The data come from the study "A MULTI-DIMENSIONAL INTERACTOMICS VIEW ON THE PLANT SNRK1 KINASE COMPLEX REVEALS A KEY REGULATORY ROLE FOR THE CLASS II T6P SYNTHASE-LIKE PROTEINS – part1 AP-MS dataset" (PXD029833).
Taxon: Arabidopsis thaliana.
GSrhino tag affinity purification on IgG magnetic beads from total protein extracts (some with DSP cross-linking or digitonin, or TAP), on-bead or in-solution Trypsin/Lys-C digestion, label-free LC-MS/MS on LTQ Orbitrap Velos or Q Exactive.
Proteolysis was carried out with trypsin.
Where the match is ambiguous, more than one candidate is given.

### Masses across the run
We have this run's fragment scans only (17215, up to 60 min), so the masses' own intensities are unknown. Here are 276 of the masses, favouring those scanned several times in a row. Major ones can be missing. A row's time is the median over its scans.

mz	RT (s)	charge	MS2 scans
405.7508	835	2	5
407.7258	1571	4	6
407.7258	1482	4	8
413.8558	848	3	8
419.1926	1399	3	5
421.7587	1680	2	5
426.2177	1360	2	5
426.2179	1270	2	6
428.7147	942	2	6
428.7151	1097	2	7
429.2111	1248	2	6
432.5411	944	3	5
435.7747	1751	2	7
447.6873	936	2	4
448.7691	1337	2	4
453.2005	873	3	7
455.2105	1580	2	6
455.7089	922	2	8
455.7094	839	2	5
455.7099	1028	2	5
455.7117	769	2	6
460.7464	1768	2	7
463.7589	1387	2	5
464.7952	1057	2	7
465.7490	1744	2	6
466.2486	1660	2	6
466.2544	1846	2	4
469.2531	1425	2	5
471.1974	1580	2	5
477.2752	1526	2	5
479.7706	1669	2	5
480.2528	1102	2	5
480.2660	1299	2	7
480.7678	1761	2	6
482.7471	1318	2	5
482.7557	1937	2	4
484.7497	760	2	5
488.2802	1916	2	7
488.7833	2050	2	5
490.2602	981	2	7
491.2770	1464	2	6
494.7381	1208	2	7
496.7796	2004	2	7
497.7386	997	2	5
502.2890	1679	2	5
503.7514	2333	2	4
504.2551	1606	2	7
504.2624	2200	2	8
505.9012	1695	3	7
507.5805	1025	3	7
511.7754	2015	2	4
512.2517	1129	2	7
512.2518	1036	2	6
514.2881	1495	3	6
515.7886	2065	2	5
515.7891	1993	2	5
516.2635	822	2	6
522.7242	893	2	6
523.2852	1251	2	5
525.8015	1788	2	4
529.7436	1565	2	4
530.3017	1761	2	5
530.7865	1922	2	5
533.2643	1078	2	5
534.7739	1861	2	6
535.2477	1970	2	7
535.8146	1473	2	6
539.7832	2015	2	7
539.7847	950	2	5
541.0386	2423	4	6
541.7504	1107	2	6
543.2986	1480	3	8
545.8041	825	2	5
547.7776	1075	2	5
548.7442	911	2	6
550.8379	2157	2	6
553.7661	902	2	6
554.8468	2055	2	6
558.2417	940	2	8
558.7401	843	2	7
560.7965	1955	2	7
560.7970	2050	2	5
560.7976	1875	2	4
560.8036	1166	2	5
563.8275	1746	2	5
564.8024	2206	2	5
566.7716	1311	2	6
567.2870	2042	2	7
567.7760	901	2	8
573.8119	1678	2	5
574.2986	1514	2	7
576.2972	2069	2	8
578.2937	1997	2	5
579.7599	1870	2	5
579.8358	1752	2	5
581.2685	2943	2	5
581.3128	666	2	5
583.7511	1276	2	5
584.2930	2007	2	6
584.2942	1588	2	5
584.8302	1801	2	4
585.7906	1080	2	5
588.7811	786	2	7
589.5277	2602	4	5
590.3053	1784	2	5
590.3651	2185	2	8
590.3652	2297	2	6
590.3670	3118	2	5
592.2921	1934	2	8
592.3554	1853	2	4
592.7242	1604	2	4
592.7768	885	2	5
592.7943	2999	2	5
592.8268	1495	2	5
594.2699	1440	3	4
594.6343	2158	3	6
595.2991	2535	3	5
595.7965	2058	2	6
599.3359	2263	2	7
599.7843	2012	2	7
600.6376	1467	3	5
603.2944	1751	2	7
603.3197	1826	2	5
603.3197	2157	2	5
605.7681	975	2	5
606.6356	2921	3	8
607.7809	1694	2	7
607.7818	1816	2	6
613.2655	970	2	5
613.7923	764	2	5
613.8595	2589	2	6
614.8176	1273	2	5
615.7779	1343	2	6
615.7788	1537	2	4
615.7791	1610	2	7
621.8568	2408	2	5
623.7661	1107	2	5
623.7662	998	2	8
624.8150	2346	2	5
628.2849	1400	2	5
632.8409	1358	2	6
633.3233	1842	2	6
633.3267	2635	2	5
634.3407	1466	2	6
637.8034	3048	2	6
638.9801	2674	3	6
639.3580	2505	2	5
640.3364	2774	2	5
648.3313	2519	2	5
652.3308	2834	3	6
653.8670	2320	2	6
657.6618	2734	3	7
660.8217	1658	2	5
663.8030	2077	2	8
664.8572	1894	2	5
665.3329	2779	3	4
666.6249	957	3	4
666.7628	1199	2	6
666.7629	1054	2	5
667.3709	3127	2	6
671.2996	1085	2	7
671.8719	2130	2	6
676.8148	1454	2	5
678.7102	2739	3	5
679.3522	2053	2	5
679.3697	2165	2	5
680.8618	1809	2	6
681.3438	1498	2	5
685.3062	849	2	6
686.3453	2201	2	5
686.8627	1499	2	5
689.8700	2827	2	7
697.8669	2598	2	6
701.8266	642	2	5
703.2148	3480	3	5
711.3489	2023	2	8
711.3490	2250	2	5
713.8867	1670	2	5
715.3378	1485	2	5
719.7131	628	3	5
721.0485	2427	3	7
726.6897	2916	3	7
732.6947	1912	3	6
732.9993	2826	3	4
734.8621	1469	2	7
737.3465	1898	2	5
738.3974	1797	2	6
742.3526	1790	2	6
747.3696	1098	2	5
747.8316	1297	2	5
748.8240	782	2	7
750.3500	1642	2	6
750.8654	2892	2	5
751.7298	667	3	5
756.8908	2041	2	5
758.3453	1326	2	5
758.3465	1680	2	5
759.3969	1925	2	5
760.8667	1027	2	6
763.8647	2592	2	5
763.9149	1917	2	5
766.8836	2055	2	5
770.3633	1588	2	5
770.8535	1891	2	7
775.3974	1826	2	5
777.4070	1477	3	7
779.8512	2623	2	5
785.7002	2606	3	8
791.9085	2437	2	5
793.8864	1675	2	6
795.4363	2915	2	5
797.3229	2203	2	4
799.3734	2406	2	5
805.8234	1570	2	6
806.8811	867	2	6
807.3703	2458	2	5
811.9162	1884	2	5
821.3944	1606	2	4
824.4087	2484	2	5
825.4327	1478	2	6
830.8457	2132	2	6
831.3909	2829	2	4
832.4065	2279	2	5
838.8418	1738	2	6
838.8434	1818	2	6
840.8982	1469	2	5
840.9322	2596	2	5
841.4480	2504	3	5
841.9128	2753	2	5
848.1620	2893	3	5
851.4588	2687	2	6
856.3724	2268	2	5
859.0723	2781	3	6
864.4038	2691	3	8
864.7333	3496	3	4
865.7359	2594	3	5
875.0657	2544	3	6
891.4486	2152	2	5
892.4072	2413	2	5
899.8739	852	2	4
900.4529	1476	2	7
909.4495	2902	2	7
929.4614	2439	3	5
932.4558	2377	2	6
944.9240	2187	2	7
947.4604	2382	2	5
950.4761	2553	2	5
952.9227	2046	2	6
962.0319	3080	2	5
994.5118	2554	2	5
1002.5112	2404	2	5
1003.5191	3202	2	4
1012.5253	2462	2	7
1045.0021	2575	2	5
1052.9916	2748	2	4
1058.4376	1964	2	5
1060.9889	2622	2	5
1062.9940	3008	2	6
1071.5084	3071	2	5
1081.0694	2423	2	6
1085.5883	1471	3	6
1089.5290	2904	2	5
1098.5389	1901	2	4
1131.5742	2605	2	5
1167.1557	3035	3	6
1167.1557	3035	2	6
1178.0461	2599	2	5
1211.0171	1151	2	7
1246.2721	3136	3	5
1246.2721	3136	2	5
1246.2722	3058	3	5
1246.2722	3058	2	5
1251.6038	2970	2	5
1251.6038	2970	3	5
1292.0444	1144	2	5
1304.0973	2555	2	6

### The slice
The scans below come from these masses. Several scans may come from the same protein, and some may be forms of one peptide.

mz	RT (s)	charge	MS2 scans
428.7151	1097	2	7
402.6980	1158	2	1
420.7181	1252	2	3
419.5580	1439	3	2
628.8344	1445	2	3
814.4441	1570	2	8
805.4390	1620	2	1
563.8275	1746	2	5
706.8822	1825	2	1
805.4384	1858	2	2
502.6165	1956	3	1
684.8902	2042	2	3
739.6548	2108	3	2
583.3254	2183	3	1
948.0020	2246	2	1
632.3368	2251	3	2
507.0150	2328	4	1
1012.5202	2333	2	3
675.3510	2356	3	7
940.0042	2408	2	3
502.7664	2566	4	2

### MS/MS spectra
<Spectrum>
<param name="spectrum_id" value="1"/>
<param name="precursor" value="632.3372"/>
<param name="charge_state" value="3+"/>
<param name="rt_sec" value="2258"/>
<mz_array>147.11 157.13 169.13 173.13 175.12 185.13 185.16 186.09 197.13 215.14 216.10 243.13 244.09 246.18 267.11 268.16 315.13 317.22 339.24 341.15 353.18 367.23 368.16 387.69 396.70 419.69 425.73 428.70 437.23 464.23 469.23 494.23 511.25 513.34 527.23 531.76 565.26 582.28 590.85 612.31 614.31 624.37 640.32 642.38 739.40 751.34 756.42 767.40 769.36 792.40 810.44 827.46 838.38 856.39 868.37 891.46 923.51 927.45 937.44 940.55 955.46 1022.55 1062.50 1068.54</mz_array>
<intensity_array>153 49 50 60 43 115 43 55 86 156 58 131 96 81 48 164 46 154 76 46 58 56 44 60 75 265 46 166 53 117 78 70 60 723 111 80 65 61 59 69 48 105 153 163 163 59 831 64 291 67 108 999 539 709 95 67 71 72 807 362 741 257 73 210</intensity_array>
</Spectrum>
Candidate peptides:
1) M(ox)LEHLESVLANEPVAVK | 0.95
Protein: Probable alpha,alpha-trehalose-phosphate synthase [UDP-forming] 7 (TPS7, Q9LMI0)
Fragment assignments: 147.11 y1 +K; 246.18 y2 +V; 317.22 y3 +A; 513.34 y5 +PV; 642.38 y6 +E; 756.42 y7 +N; 827.46 y8 +A; 940.55 y9 +L; 527.23 b4; 640.32 b5 +L; 769.36 b6 +E; 856.39 b7 +S; 428.70 b7++; 955.46 b8 +V; 1068.54 b9 +L; 624.37 y6-H2O; 739.40 y7-NH3; 810.44 y8-NH3; 197.13 b2-CH4SO; 751.34 b6-H2O; 838.38 b7-H2O; 419.69 b7-H2O++; 937.44 b8-H2O; 469.23 b8-H2O++; 612.31 a5; 157.13 LA-CO internal; 185.13 LA internal; 186.09 AN internal; 215.14 LE-CO internal; 216.10 NE-CO internal; 243.13 LE internal; 244.09 NE internal; 267.11 EH internal; 268.16 PVA internal; 315.13 ANE internal; 341.15 NEP internal; 367.23 PVAV internal

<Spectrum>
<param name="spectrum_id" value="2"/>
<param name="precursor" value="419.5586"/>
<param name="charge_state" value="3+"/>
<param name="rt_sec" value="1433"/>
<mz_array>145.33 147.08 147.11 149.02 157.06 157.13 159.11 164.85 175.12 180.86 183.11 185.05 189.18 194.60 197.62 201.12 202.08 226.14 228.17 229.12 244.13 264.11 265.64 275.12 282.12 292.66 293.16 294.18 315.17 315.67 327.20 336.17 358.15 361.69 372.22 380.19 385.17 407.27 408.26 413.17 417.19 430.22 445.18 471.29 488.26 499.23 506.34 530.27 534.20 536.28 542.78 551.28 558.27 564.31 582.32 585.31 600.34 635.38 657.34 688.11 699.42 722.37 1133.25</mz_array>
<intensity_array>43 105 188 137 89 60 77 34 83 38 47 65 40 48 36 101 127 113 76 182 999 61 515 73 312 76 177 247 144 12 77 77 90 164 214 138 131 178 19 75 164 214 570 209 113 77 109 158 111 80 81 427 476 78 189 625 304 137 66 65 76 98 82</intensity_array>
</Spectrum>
Candidate peptides:
1) SGHYIVEVKPQ | 0.99
Protein: Probable alpha,alpha-trehalose-phosphate synthase [UDP-forming] 7 (TPS7, Q9LMI0)
Fragment assignments: 147.08 y1 +Q; 244.13 y2 +P; 372.22 y3 +K; 471.29 y4 +V; 600.34 y5 +E; 585.31 y10++; 282.12 b3 +SGH; 445.18 b4 +Y; 558.27 b5 +I; 657.34 b6 +V; 582.32 y5-H2O; 264.11 b3-H2O; 417.19 a4; 530.27 a5; 201.12 VE-CO internal; 228.17 VK internal; 229.12 VE internal; 358.15 GHY internal

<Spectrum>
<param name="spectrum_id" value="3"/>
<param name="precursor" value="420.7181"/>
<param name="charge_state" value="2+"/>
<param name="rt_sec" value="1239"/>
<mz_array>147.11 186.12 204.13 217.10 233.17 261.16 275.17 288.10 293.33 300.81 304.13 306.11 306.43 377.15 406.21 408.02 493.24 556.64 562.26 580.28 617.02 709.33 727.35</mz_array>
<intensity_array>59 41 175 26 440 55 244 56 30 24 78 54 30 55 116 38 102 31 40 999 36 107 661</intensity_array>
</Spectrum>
Candidate peptides:
1) IFSSMAGK | 0.99
Protein: Probable alpha,alpha-trehalose-phosphate synthase [UDP-forming] 7 (TPS7, Q9LMI0)
Fragment assignments: 147.11 y1 +K; 204.13 y2 +G; 275.17 y3 +A; 406.21 y4 +M; 493.24 y5 +S; 580.28 y6 +S; 727.35 y7 +F; 261.16 b2 +IF; 186.12 y2-H2O; 562.26 y6-H2O; 709.33 y7-H2O; 233.17 a2; 288.10 SSM-H2O internal; 306.11 SSM internal; 377.15 SSMA internal

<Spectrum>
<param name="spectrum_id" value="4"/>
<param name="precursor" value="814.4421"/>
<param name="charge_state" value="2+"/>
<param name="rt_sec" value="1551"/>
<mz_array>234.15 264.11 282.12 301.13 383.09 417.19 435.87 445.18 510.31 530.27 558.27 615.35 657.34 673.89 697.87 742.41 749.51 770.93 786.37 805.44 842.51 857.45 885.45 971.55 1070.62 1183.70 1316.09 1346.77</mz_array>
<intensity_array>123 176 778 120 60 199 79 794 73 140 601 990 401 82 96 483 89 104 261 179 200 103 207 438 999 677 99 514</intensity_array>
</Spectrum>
Relative to scan 2, the neutral mass is about 371.22 Da heavier. The peaks in common include that scan's b3, b4, b5 and b6. Shifted by that mass, divided by the ion's charge: that scan's y2 to 615.35 (y6 here), y4 to 842.51 (y8 here), y5 to 971.55 (y9 here), y10++ to 770.93 (y14++ here).
Candidate peptides:
1) SGHYIVEVKPQGVSK | 0.99
Protein: Probable alpha,alpha-trehalose-phosphate synthase [UDP-forming] 7 (TPS7, Q9LMI0)
Fragment assignments: 234.15 y2 +SK; 615.35 y6; 842.51 y8 +VK; 971.55 y9 +E; 1070.62 y10 +V; 1183.70 y11 +I; 1346.77 y12 +Y; 673.89 y12++; 742.41 y13++ +H; 770.93 y14++ +G; 282.12 b3 +SGH; 445.18 b4 +Y; 558.27 b5 +I; 657.34 b6 +V; 786.37 b7 +E; 885.45 b8 +V; 697.87 b13++; 264.11 b3-H2O; 417.19 a4; 530.27 a5; 857.45 a8; 805.44 precursor-H2O++; 301.13 HY internal

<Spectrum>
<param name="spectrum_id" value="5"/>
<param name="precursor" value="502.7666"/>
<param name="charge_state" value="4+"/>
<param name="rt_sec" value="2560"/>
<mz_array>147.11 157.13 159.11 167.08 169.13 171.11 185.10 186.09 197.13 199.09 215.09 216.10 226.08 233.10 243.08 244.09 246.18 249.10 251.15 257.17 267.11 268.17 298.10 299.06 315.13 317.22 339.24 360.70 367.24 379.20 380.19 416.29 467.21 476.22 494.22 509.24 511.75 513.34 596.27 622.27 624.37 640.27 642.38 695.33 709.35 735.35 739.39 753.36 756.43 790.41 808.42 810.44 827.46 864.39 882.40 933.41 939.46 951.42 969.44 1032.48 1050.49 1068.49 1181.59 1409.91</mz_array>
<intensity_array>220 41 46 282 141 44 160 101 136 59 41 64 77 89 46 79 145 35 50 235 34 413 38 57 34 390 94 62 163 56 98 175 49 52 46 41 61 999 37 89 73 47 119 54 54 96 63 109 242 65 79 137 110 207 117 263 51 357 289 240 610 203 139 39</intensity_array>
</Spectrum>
Against scan 1, this peptide measures about 113.05 Da heavier. The peaks in common include scan 1's y1, y2, y3, y5, y6, y7 and y8. Moved by the same mass: that scan's b4 to 640.27 (b5 here), b5 to 753.36 (b6 here), b6 to 882.40 (b7 here), b7 to 969.44 (b8 here), b9 to 1181.59 (b10 here).
Candidate peptides:
1) EMLEHLESVLANEPVAVK | 0.99
Protein: Probable alpha,alpha-trehalose-phosphate synthase [UDP-forming] 7 (TPS7, Q9LMI0)
Fragment assignments: 147.11 y1 +K; 246.18 y2 +V; 317.22 y3 +A; 159.11 y3++; 416.29 y4 +V; 513.34 y5 +P; 257.17 y5++; 642.38 y6 +E; 756.43 y7 +N; 827.46 y8 +A; 640.27 b5; 753.36 b6 +L; 882.40 b7 +E; 969.44 b8 +S; 1181.59 b10 +VL; 624.37 y6-H2O; 810.44 y8-NH3; 243.08 b2-H2O; 622.27 b5-H2O; 735.35 b6-H2O; 864.39 b7-H2O; 951.42 b8-H2O; 476.22 b8-H2O++; 1050.49 b9-H2O; 233.10 a2; 169.13 PV-CO internal; 171.11 VA internal; 186.09 AN internal; 197.13 PV internal; 216.10 NE-CO internal; 226.08 NE-H2O internal; 244.09 NE internal; 249.10 EH-H2O internal; 251.15 HL internal; 267.11 EH internal; 268.17 PVA internal; 315.13 ANE internal; 367.24 PVAV internal; 380.19 LEH internal

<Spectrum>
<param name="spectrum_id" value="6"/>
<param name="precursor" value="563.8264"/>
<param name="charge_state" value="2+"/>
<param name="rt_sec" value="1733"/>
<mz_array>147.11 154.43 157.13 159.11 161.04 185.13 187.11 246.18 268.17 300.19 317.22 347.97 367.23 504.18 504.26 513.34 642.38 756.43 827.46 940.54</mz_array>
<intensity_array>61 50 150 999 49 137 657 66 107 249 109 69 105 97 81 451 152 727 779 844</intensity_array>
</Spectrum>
Compared with scan 5, the neutral mass is about 881.40 Da lighter. The peaks in common include that scan's y1, y2, y3, y5, y6, y7 and y8. Shifted by that mass: that scan's b10 to 300.19 (b3 here).
Candidate peptides:
1) SVLANEPVAVK | 0.99
Protein: Probable alpha,alpha-trehalose-phosphate synthase [UDP-forming] 7 (TPS7, Q9LMI0)
Fragment assignments: 147.11 y1 +K; 246.18 y2 +V; 317.22 y3 +A; 513.34 y5 +PV; 642.38 y6 +E; 756.43 y7 +N; 827.46 y8 +A; 940.54 y9 +L; 187.11 b2 +SV; 300.19 b3 +L; 159.11 a2; 157.13 LA-CO internal; 185.13 LA internal; 268.17 PVA internal; 367.23 PVAV internal

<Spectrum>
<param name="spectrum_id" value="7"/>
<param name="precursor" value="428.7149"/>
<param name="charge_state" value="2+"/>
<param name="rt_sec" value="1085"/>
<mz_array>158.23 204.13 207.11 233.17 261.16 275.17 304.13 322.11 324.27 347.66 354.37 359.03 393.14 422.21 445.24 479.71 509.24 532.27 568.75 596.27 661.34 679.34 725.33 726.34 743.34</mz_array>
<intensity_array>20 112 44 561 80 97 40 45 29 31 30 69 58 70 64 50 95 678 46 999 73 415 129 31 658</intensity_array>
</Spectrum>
Compared with scan 3, the neutral mass is about 15.99 Da heavier. Shared peaks include that scan's b2, y2 and y3. Moved by the same mass: scan 3's y4 to 422.21, y5 to 509.24, y6 to 596.27, y7 to 743.34.
Candidate peptides:
1) IFSSM(ox)AGK | 0.99
Protein: Probable alpha,alpha-trehalose-phosphate synthase [UDP-forming] 7 (TPS7, Q9LMI0)
Fragment assignments: 204.13 y2 +GK; 275.17 y3 +A; 422.21 y4 +M(ox); 509.24 y5 +S; 596.27 y6 +S; 743.34 y7 +F; 261.16 b2 +IF; 445.24 y5-CH4SO; 532.27 y6-CH4SO; 679.34 y7-CH4SO; 725.33 y7-H2O; 233.17 a2; 322.11 SSM(ox) internal; 393.14 SSM(ox)A internal

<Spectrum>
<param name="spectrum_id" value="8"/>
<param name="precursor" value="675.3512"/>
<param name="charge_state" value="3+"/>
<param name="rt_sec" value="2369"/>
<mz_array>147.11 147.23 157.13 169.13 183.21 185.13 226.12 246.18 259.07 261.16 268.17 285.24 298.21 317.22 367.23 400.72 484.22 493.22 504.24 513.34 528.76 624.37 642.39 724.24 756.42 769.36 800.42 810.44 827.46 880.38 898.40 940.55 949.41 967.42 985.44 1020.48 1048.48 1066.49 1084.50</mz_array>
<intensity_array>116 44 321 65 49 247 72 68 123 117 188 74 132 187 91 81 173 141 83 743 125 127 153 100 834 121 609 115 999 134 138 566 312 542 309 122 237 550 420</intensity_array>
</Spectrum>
Compared with scan 5, this peptide measures about 15.99 Da heavier. Recurring here: scan 5's y1, y2, y3, y5, y6, y7 and y8. Moved by the same mass: scan 5's b6 to 769.36, b7 to 898.40, b8 to 985.44.
Candidate peptides:
1) EM(ox)LEHLESVLANEPVAVK | 0.99
Protein: Probable alpha,alpha-trehalose-phosphate synthase [UDP-forming] 7 (TPS7, Q9LMI0)
Fragment assignments: 147.11 y1 +K; 246.18 y2 +V; 317.22 y3 +A; 513.34 y5 +PV; 642.39 y6 +E; 756.42 y7 +N; 827.46 y8 +A; 940.55 y9 +L; 769.36 b6; 898.40 b7 +E; 985.44 b8 +S; 493.22 b8++; 1084.50 b9 +V; 624.37 y6-H2O; 810.44 y8-NH3; 259.07 b2-H2O; 880.38 b7-H2O; 967.42 b8-H2O; 484.22 b8-H2O++; 1066.49 b9-H2O; 157.13 LA-CO internal; 185.13 LA internal; 268.17 PVA internal; 367.23 PVAV internal

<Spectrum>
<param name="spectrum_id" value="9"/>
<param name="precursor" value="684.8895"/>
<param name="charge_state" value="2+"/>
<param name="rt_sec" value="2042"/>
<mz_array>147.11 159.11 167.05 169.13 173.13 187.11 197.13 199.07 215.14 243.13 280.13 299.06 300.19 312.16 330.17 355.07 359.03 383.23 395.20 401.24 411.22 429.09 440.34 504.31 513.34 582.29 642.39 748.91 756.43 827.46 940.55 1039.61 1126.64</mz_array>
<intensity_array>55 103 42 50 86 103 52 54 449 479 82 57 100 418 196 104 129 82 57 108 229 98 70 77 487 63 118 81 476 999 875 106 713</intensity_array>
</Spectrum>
Compared with scan 6, the neutral mass is about 242.13 Da heavier. Shared peaks include that scan's y1, y5, y6, y7, y8 and y9.
Candidate peptides:
1) LESVLANEPVAVK | 0.99
Protein: Probable alpha,alpha-trehalose-phosphate synthase [UDP-forming] 7 (TPS7, Q9LMI0)
Fragment assignments: 147.11 y1 +K; 513.34 y5; 642.39 y6 +E; 756.43 y7 +N; 827.46 y8 +A; 940.55 y9 +L; 1039.61 y10 +V; 1126.64 y11 +S; 243.13 b2 +LE; 330.17 b3 +S; 300.19 y3-NH3; 312.16 b3-H2O; 411.22 b4-H2O; 215.14 a2; 159.11 SV-CO internal; 169.13 PV-CO internal; 187.11 SV internal; 197.13 PV internal

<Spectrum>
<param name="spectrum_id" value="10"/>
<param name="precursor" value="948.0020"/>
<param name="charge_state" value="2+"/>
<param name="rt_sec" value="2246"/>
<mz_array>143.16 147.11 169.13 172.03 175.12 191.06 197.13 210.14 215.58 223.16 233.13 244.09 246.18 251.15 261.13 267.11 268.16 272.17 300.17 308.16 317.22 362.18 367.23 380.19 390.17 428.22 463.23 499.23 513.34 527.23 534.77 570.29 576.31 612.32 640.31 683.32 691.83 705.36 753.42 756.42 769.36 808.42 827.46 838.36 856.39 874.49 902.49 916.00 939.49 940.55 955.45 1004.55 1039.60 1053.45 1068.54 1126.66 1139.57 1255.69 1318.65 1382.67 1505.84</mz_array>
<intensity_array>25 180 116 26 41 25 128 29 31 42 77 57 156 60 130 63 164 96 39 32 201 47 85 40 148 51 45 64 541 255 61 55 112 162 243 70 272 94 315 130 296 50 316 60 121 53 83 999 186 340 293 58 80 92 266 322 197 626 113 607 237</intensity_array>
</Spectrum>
The same neutral mass as scan 1, at another charge and at about the same time. Shared peaks include that scan's b9, y1, y2, y3, y5, y7, y8 and y9.
Candidate peptides:
1) M(ox)LEHLESVLANEPVAVK | 0.99
Protein: Probable alpha,alpha-trehalose-phosphate synthase [UDP-forming] 7 (TPS7, Q9LMI0)
Fragment assignments: 147.11 y1 +K; 246.18 y2 +V; 317.22 y3 +A; 513.34 y5 +PV; 756.42 y7 +NE; 827.46 y8 +A; 940.55 y9 +L; 1039.60 y10 +V; 1126.66 y11 +S; 1255.69 y12 +E; 1505.84 y14 +HL; 753.42 y14++; 874.49 y16++ +LE; 261.13 b2 +M(ox)L; 390.17 b3 +E; 527.23 b4 +H; 640.31 b5 +L; 769.36 b6 +E; 856.39 b7 +S; 955.45 b8 +V; 1068.54 b9 +L; 534.77 b9++; 1139.57 b10 +A; 570.29 b10++; 1382.67 b12 +NE; 691.83 b12++; 197.13 b2-CH4SO; 463.23 b4-CH4SO; 576.31 b5-CH4SO; 705.36 b6-CH4SO; 838.36 b7-H2O; 1004.55 b9-CH4SO; 683.32 b12-NH3++; 233.13 a2; 362.18 a3; 499.23 a4; 612.32 a5; 916.00 precursor-CH4SO++; 939.49 precursor-NH3++; 223.16 HL-CO internal; 244.09 NE internal; 251.15 HL internal; 267.11 EH internal; 268.16 PVA internal; 367.23 PVAV internal; 380.19 LEH internal

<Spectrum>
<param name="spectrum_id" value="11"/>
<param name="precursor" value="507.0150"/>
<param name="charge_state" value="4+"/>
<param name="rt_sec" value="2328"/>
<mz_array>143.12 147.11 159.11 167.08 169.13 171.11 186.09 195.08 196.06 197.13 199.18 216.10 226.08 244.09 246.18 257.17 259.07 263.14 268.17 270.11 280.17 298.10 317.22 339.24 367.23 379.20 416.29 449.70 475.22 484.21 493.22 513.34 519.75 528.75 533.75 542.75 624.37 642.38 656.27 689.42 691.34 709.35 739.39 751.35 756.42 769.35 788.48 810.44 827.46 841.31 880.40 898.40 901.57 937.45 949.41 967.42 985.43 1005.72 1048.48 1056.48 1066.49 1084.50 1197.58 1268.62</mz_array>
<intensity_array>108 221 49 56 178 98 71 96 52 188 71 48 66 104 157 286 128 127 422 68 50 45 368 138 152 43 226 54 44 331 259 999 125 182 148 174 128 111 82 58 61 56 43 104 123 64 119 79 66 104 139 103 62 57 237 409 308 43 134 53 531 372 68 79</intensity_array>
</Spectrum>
Candidate peptides:
1) EM(ox)LEHLESVLANEPVAVK with an M+1 precursor | 0.99
Protein: Probable alpha,alpha-trehalose-phosphate synthase [UDP-forming] 7 (TPS7, Q9LMI0)
Fragment assignments: 147.11 y1 +K; 246.18 y2 +V; 317.22 y3 +A; 159.11 y3++; 416.29 y4 +V; 513.34 y5 +P; 257.17 y5++; 642.38 y6 +E; 756.42 y7 +N; 827.46 y8 +A; 656.27 b5; 769.35 b6 +L; 898.40 b7 +E; 449.70 b7++; 985.43 b8 +S; 493.22 b8++; 1084.50 b9 +V; 542.75 b9++; 1197.58 b10 +L; 1268.62 b11 +A; 624.37 y6-H2O; 739.39 y7-NH3; 810.44 y8-NH3; 259.07 b2-H2O; 751.35 b6-H2O; 880.40 b7-H2O; 967.42 b8-H2O; 484.21 b8-H2O++; 1066.49 b9-H2O; 533.75 b9-H2O++; 143.12 VA-CO internal; 169.13 PV-CO internal; 171.11 VA internal; 186.09 AN internal; 197.13 PV internal; 216.10 NE-CO internal; 226.08 NE-H2O internal; 244.09 NE internal; 268.17 PVA internal; 367.23 PVAV internal

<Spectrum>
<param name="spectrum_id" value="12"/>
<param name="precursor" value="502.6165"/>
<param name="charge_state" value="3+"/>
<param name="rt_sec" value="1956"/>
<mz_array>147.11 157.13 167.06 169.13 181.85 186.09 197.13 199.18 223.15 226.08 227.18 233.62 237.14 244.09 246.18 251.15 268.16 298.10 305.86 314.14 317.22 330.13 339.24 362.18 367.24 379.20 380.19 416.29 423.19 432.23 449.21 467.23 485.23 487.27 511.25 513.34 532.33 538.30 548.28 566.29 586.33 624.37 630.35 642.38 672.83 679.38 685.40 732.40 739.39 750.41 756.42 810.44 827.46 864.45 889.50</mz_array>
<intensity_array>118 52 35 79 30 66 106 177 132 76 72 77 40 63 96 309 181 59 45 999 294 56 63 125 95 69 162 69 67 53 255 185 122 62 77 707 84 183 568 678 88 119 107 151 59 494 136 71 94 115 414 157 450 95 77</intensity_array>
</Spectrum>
Against scan 9, this peptide measures about 137.06 Da heavier. Shared peaks include that scan's y1, y5, y6, y7 and y8. Shifted by that mass: that scan's b2 to 380.19 (b3 here), b3 to 467.23 (b4 here).
Candidate peptides:
1) HLESVLANEPVAVK | 0.99
Protein: Probable alpha,alpha-trehalose-phosphate synthase [UDP-forming] 7 (TPS7, Q9LMI0)
Fragment assignments: 147.11 y1 +K; 246.18 y2 +V; 317.22 y3 +A; 416.29 y4 +V; 513.34 y5 +P; 642.38 y6 +E; 756.42 y7 +N; 827.46 y8 +A; 251.15 b2 +HL; 380.19 b3 +E; 467.23 b4 +S; 566.29 b5 +V; 679.38 b6 +L; 750.41 b7 +A; 864.45 b8 +N; 624.37 y6-H2O; 810.44 y8-NH3; 362.18 b3-H2O; 449.21 b4-H2O; 548.28 b5-H2O; 223.15 a2; 538.30 a5; 169.13 PV-CO internal; 186.09 AN internal; 197.13 PV internal; 226.08 NE-H2O internal; 244.09 NE internal; 268.16 PVA internal; 367.24 PVAV internal

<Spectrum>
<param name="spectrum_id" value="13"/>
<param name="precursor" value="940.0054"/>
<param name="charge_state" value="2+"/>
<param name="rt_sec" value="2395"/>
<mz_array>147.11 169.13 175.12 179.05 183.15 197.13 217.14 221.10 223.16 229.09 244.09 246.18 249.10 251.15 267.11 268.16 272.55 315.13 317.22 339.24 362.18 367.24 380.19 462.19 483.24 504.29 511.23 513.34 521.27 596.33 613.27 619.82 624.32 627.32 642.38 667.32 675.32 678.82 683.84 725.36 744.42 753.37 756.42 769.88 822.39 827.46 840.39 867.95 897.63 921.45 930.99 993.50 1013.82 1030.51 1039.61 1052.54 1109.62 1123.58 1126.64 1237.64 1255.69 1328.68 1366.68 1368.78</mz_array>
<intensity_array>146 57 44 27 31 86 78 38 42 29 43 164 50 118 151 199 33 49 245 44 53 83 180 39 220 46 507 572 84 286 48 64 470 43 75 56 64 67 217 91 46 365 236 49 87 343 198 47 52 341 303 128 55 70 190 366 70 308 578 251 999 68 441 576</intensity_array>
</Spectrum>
Against scan 10, the neutral mass is about 15.99 Da lighter. Recurring here: scan 10's y2, y3, y5, y7, y8, y10, y11 and y12. Moved by the same mass: that scan's b4 to 511.23, b5 to 624.32, b6 to 753.37, b7 to 840.39, b9 to 1052.54.
Candidate peptides:
1) MLEHLESVLANEPVAVK | 0.99
Protein: Probable alpha,alpha-trehalose-phosphate synthase [UDP-forming] 7 (TPS7, Q9LMI0)
Fragment assignments: 147.11 y1 +K; 246.18 y2 +V; 317.22 y3 +A; 513.34 y5 +PV; 642.38 y6 +E; 756.42 y7 +N; 827.46 y8 +A; 1039.61 y10 +VL; 1126.64 y11 +S; 1255.69 y12 +E; 1368.78 y13 +L; 511.23 b4; 624.32 b5 +L; 753.37 b6 +E; 840.39 b7 +S; 1052.54 b9 +VL; 1123.58 b10 +A; 1366.68 b12 +NE; 683.84 b12++; 1109.62 y11-NH3; 744.42 y14-H2O++; 822.39 b7-H2O; 921.45 b8-H2O; 675.32 b12-NH3++; 217.14 a2; 483.24 a4; 930.99 precursor-H2O++; 169.13 PV-CO internal; 197.13 PV internal; 223.16 HL-CO internal; 244.09 NE internal; 249.10 EH-H2O internal; 251.15 HL internal; 267.11 EH internal; 268.16 PVA internal; 315.13 ANE internal; 367.24 PVAV internal

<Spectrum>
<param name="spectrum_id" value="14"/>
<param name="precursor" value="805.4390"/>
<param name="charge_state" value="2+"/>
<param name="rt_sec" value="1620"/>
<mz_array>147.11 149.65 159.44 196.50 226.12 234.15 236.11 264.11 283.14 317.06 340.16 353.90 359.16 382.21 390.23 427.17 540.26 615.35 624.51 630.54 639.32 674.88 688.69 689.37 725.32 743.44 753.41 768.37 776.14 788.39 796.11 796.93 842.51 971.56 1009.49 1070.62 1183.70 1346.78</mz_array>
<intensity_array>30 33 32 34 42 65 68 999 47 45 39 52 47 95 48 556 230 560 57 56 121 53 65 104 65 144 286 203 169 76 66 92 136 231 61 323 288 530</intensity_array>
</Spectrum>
Relative to scan 4, the neutral mass is about 18.01 Da lighter. Recurring here: that scan's y2, y6, y8, y9, y10, y11 and y12. Shifted by that mass: scan 4's b3 to 264.11, b4 to 427.17, b5 to 540.26, b6 to 639.32, b7 to 768.37.
Candidate peptides:
1) S(-h2o)GHYIVEVKPQGVSK | 0.85
2) anything else | 0.15
Protein: Probable alpha,alpha-trehalose-phosphate synthase [UDP-forming] 7 (TPS7, Q9LMI0)
Fragment assignments: 147.11 y1 +K; 234.15 y2 +S; 390.23 y4 +GV; 615.35 y6 +PQ; 743.44 y7 +K; 842.51 y8 +V; 971.56 y9 +E; 1070.62 y10 +V; 1183.70 y11 +I; 1346.78 y12 +Y; 264.11 b3 +S(-h2o)GH; 427.17 b4 +Y; 540.26 b5 +I; 639.32 b6 +V; 768.37 b7 +E; 236.11 a3; 796.93 precursor-NH3++; 226.12 PQ internal; 283.14 PQG internal; 382.21 PQGV internal

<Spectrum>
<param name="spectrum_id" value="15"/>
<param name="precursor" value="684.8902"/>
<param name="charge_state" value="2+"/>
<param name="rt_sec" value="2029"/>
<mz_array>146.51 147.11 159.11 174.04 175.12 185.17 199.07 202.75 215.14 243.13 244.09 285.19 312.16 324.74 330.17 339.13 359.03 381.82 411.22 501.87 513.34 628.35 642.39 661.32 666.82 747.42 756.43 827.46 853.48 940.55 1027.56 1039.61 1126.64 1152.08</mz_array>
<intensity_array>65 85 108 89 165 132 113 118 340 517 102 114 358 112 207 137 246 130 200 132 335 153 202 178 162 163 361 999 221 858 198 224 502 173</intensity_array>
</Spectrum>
Same precursor as scan 9 and at about the same time. The peaks in common include scan 9's y1, y5, y6, y7, y8, y9, y10 and y11.
Candidate peptides:
1) LESVLANEPVAVK | 0.99
Protein: Probable alpha,alpha-trehalose-phosphate synthase [UDP-forming] 7 (TPS7, Q9LMI0)
Fragment assignments: 147.11 y1 +K; 513.34 y5; 642.39 y6 +E; 756.43 y7 +N; 827.46 y8 +A; 940.55 y9 +L; 1039.61 y10 +V; 1126.64 y11 +S; 628.35 y12++ +E; 243.13 b2 +LE; 330.17 b3 +S; 312.16 b3-H2O; 411.22 b4-H2O; 215.14 a2; 244.09 NE internal

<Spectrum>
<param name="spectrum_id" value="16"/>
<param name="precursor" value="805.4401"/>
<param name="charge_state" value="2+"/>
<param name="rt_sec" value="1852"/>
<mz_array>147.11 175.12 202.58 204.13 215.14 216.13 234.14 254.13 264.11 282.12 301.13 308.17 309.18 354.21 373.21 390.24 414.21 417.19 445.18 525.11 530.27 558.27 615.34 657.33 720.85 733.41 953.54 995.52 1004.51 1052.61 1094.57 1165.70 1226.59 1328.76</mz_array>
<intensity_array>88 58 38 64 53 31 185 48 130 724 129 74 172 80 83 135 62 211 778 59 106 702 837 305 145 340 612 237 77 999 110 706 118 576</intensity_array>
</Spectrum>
The same precursor as scan 14, but 4 min later. A modification may sit on another residue here, which would move the fragments between the two sites. Recurring here: that scan's y1, y2, y4 and y6.
Candidate peptides:
1) SGHYIVE(-h2o)VKPQGVSK | 0.85
2) anything else | 0.15
Protein: Probable alpha,alpha-trehalose-phosphate synthase [UDP-forming] 7 (TPS7, Q9LMI0)
Fragment assignments: 147.11 y1 +K; 234.14 y2 +S; 390.24 y4 +GV; 615.34 y6 +PQ; 953.54 y9 +E(-h2o)VK; 1052.61 y10 +V; 1165.70 y11 +I; 1328.76 y12 +Y; 733.41 y13++ +H; 282.12 b3 +SGH; 445.18 b4 +Y; 558.27 b5 +I; 657.33 b6 +V; 995.52 b9 +E(-h2o)VK; 216.13 y2-H2O; 373.21 y4-NH3; 264.11 b3-H2O; 254.13 a3; 417.19 a4; 530.27 a5; 301.13 HY internal; 354.21 KPQ internal; 414.21 HYI internal

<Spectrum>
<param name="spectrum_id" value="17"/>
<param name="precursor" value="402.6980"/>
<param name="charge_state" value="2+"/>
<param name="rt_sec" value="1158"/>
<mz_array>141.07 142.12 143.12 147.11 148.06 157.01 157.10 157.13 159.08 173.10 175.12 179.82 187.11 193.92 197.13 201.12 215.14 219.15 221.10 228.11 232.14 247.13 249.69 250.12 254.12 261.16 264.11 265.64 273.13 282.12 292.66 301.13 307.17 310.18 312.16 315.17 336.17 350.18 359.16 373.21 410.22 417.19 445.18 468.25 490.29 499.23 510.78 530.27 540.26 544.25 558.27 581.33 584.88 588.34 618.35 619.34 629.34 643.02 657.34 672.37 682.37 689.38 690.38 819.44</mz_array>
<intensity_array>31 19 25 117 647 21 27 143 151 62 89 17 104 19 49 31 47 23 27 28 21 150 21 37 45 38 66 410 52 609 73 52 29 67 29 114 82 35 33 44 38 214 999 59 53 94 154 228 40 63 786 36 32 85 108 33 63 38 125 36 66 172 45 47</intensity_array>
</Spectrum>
Against scan 2, this peptide measures about 452.27 Da lighter. Recurring here: scan 2's b3, b4, b5 and b6. Moved by the same mass: that scan's y5 to 148.06 (y1 here).
Candidate peptides:
1) SGHYIVE | 0.85
2) anything else | 0.15
Protein: Probable alpha,alpha-trehalose-phosphate synthase [UDP-forming] 7 (TPS7, Q9LMI0)
Fragment assignments: 148.06 y1 +E; 247.13 y2 +V; 282.12 b3 +SGH; 445.18 b4 +Y; 558.27 b5 +I; 657.34 b6 +V; 350.18 y6-H2O++; 264.11 b3-H2O; 540.26 b5-H2O; 254.12 a3; 417.19 a4; 530.27 a5; 629.34 a6; 273.13 HY-CO internal; 301.13 HY internal

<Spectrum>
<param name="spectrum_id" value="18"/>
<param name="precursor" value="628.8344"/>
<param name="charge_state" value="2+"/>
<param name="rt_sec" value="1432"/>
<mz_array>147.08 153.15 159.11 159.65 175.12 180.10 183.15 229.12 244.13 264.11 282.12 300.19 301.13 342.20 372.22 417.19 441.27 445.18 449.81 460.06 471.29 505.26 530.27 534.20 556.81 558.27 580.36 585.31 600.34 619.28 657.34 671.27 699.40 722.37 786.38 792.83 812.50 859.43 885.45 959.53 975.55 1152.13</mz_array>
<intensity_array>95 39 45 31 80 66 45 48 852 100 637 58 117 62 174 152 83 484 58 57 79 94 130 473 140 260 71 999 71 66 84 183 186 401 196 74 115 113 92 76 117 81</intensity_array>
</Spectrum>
Same neutral mass as scan 2, at another charge and at about the same time. Recurring here: that scan's b5, b6, y1, y2, y3, y4, y5 and y10++.
Candidate peptides:
1) SGHYIVEVKPQ | 0.99
Protein: Probable alpha,alpha-trehalose-phosphate synthase [UDP-forming] 7 (TPS7, Q9LMI0)
Fragment assignments: 147.08 y1 +Q; 244.13 y2 +P; 372.22 y3 +K; 471.29 y4 +V; 600.34 y5 +E; 699.40 y6 +V; 812.50 y7 +I; 975.55 y8 +Y; 556.81 y9++ +H; 585.31 y10++ +G; 282.12 b3 +SGH; 445.18 b4 +Y; 558.27 b5 +I; 657.34 b6 +V; 786.38 b7 +E; 885.45 b8 +V; 264.11 b3-H2O; 417.19 a4; 530.27 a5; 229.12 VE internal; 301.13 HY internal; 342.20 IVE internal; 441.27 IVEV internal; 505.26 YIVE internal

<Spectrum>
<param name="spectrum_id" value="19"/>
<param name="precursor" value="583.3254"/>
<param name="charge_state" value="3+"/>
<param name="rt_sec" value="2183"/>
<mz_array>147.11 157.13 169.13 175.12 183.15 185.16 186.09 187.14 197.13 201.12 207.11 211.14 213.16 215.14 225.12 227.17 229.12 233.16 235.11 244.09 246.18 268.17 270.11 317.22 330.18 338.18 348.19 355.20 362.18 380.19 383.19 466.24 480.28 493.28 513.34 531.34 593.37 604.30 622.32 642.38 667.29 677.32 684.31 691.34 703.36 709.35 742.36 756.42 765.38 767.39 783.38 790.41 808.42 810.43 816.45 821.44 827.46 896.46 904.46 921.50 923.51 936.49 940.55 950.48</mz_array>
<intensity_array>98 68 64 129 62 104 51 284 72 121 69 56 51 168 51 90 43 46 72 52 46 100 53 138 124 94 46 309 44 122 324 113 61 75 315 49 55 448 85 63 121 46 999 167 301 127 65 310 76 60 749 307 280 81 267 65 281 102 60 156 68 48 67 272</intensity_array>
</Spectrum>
Relative to scan 13, this peptide measures about 131.04 Da lighter. The peaks in common include that scan's y1, y2, y3, y5, y6, y7 and y8. Moved by the same mass: that scan's b4 to 380.19 (b3 here), b5 to 493.28 (b4 here), b6 to 622.32 (b5 here), b7 to 709.35 (b6 here), b9 to 921.50 (b8 here).
Candidate peptides:
1) LEHLESVLANEPVAVK | 0.99
Protein: Probable alpha,alpha-trehalose-phosphate synthase [UDP-forming] 7 (TPS7, Q9LMI0)
Fragment assignments: 147.11 y1 +K; 246.18 y2 +V; 317.22 y3 +A; 513.34 y5 +PV; 642.38 y6 +E; 756.42 y7 +N; 827.46 y8 +A; 940.55 y9 +L; 380.19 b3 +LEH; 493.28 b4 +L; 622.32 b5 +E; 709.35 b6 +S; 808.42 b7 +V; 921.50 b8 +L; 810.43 y8-NH3; 923.51 y9-NH3; 225.12 b2-H2O; 362.18 b3-H2O; 691.34 b6-H2O; 790.41 b7-H2O; 215.14 a2; 268.17 PVA internal

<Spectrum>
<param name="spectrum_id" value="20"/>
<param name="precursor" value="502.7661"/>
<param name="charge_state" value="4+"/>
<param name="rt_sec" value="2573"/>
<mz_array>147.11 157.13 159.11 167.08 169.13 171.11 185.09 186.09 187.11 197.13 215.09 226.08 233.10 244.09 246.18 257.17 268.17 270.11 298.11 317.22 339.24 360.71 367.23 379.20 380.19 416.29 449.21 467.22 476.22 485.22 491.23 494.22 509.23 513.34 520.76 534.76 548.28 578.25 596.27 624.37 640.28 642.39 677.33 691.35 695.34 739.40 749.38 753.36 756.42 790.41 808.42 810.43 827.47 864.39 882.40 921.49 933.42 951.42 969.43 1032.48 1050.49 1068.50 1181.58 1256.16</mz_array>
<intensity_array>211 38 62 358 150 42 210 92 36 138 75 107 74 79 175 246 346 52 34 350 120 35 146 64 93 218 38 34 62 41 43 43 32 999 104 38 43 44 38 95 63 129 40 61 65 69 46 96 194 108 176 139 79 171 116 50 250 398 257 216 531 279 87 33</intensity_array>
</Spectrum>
The same precursor as scan 5 and at about the same time. The peaks in common include scan 5's y3, y3++, y4, y5, y5++, y6, y7 and y8.
Candidate peptides:
1) EMLEHLESVLANEPVAVK | 0.99
Protein: Probable alpha,alpha-trehalose-phosphate synthase [UDP-forming] 7 (TPS7, Q9LMI0)
Fragment assignments: 147.11 y1 +K; 246.18 y2 +V; 317.22 y3 +A; 159.11 y3++; 416.29 y4 +V; 513.34 y5 +P; 257.17 y5++; 642.39 y6 +E; 756.42 y7 +N; 827.47 y8 +A; 640.28 b5; 753.36 b6 +L; 882.40 b7 +E; 969.43 b8 +S; 485.22 b8++; 1068.50 b9 +V; 534.76 b9++; 1181.58 b10 +L; 624.37 y6-H2O; 739.40 y7-NH3; 810.43 y8-NH3; 864.39 b7-H2O; 951.42 b8-H2O; 476.22 b8-H2O++; 1050.49 b9-H2O; 233.10 a2; 169.13 PV-CO internal; 171.11 VA internal; 186.09 AN internal; 187.11 SV internal; 197.13 PV internal; 226.08 NE-H2O internal; 244.09 NE internal; 268.17 PVA internal; 367.23 PVAV internal; 380.19 LEH internal; 509.23 EHLE internal

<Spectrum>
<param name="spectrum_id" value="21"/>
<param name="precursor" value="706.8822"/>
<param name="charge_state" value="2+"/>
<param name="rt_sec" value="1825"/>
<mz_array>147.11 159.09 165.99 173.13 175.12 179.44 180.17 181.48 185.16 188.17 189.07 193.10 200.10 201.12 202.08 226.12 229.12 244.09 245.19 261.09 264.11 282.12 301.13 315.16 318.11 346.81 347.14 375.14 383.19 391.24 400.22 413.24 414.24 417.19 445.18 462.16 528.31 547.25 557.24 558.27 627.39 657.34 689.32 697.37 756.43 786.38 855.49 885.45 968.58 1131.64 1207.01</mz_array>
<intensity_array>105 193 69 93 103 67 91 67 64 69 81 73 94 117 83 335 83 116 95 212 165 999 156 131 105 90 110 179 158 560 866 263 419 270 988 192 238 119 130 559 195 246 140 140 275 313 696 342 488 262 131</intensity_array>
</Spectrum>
Against scan 18, the neutral mass is about 156.10 Da heavier. Recurring here: that scan's b3, b4, b5, b6, b7 and b8. Moved by the same mass: that scan's y2 to 400.22 (y4 here), y3 to 528.31 (y5 here), y4 to 627.39 (y6 here), y5 to 756.43 (y7 here), y6 to 855.49 (y8 here).
Candidate peptides:
1) SGHYIVEVKPQGV | 0.99
Protein: Probable alpha,alpha-trehalose-phosphate synthase [UDP-forming] 7 (TPS7, Q9LMI0)
Fragment assignments: 400.22 y4; 528.31 y5 +K; 627.39 y6 +V; 756.43 y7 +E; 855.49 y8 +V; 968.58 y9 +I; 1131.64 y10 +Y; 282.12 b3 +SGH; 445.18 b4 +Y; 558.27 b5 +I; 657.34 b6 +V; 786.38 b7 +E; 885.45 b8 +V; 383.19 y4-NH3; 264.11 b3-H2O; 417.19 a4; 201.12 VE-CO internal; 226.12 PQ internal; 229.12 VE internal; 301.13 HY internal

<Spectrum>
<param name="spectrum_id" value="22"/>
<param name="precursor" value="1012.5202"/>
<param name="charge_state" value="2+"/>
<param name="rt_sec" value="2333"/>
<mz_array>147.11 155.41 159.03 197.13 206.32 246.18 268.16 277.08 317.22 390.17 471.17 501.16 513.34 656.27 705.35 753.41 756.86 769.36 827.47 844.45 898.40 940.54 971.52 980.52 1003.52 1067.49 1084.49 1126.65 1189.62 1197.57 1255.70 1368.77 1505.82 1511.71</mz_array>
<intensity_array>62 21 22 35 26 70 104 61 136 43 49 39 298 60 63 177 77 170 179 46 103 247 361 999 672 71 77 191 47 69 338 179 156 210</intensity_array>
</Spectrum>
The same neutral mass as scan 8, at another charge. Recurring here: that scan's b7, b9, y1, y2, y3, y5, y8 and y9.
Candidate peptides:
1) EM(ox)LEHLESVLANEPVAVK | 0.99
Protein: Probable alpha,alpha-trehalose-phosphate synthase [UDP-forming] 7 (TPS7, Q9LMI0)
Fragment assignments: 147.11 y1 +K; 246.18 y2 +V; 317.22 y3 +A; 513.34 y5 +PV; 827.47 y8 +ANE; 940.54 y9 +L; 1126.65 y11 +SV; 1255.70 y12 +E; 1368.77 y13 +L; 1505.82 y14 +H; 753.41 y14++; 277.08 b2 +EM(ox); 390.17 b3 +L; 656.27 b5 +EH; 769.36 b6 +L; 898.40 b7 +E; 1084.49 b9 +SV; 1197.57 b10 +L; 1511.71 b13 +ANE; 705.35 b6-CH4SO; 980.52 precursor-CH4SO++; 1003.52 precursor-H2O++; 197.13 PV internal; 268.16 PVA internal

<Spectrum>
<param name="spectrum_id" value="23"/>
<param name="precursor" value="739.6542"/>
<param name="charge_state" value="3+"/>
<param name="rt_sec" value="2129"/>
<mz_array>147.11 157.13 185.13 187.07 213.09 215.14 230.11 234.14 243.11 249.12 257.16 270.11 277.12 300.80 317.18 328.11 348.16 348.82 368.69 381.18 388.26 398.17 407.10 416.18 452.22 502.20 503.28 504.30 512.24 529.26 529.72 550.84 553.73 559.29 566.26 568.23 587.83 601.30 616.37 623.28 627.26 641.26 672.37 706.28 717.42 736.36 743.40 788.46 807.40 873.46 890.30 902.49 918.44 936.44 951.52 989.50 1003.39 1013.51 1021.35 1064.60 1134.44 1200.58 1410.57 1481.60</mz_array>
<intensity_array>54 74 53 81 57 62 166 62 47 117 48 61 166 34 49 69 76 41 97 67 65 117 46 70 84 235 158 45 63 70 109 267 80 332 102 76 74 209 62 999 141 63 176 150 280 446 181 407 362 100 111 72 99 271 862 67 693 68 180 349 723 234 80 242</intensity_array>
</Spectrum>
Candidate peptides:
1) IGDDRSDEDMFEAIGNAM(ox)SK | 0.99
Protein: Probable alpha,alpha-trehalose-phosphate synthase [UDP-forming] 7 (TPS7, Q9LMI0)
Fragment assignments: 147.11 y1 +K; 234.14 y2 +S; 381.18 y3 +M(ox); 452.22 y4 +A; 566.26 y5 +N; 623.28 y6 +G; 736.36 y7 +I; 368.69 y7++; 807.40 y8 +A; 936.44 y9 +E; 1003.39 b9; 502.20 b9++; 1134.44 b10 +M; 641.26 b11++ +F; 1410.57 b12 +E; 1481.60 b13 +A; 317.18 y3-CH4SO; 559.29 y6-CH4SO; 672.37 y7-CH4SO; 743.40 y8-CH4SO; 918.44 y9-H2O; 157.13 AI-CO internal; 185.13 AI internal; 243.11 GNA internal; 249.12 FE-CO internal; 277.12 FE internal; 348.16 FEA internal

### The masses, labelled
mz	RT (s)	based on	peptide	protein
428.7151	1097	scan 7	IFSSM(ox)AGK	TPS7
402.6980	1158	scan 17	SGHYIVE	TPS7
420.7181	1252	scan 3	IFSSMAGK	TPS7
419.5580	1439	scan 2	SGHYIVEVKPQ	TPS7
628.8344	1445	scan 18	SGHYIVEVKPQ	TPS7
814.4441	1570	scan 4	SGHYIVEVKPQGVSK	TPS7
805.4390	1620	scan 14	S(-h2o)GHYIVEVKPQGVSK	TPS7
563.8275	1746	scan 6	SVLANEPVAVK	TPS7
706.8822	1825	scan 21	SGHYIVEVKPQGV	TPS7
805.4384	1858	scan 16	SGHYIVE(-h2o)VKPQGVSK	TPS7
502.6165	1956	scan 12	HLESVLANEPVAVK	TPS7
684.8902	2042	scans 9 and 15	LESVLANEPVAVK	TPS7
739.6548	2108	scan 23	IGDDRSDEDMFEAIGNAM(ox)SK	TPS7
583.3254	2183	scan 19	LEHLESVLANEPVAVK	TPS7
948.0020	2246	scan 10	M(ox)LEHLESVLANEPVAVK	TPS7
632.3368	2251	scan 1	M(ox)LEHLESVLANEPVAVK	TPS7
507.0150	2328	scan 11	EM(ox)LEHLESVLANEPVAVK with an M+1 precursor	TPS7
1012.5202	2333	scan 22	EM(ox)LEHLESVLANEPVAVK	TPS7
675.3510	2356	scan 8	EM(ox)LEHLESVLANEPVAVK	TPS7
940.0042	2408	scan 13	MLEHLESVLANEPVAVK	TPS7
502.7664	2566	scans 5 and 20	EMLEHLESVLANEPVAVK	TPS7

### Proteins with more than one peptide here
- Scans 1, 2, 3, 4, 5, 6, 7, 8, 9, 10, 11, 12, 13, 14, 15, 16, 17, 18, 19, 20, 21, 22 and 23: 12 peptides of Probable alpha,alpha-trehalose-phosphate synthase [UDP-forming] 7 (TPS7, Q9LMI0). These scans cover residues 720-752, 759-766 and 776-795 of its 851 residues.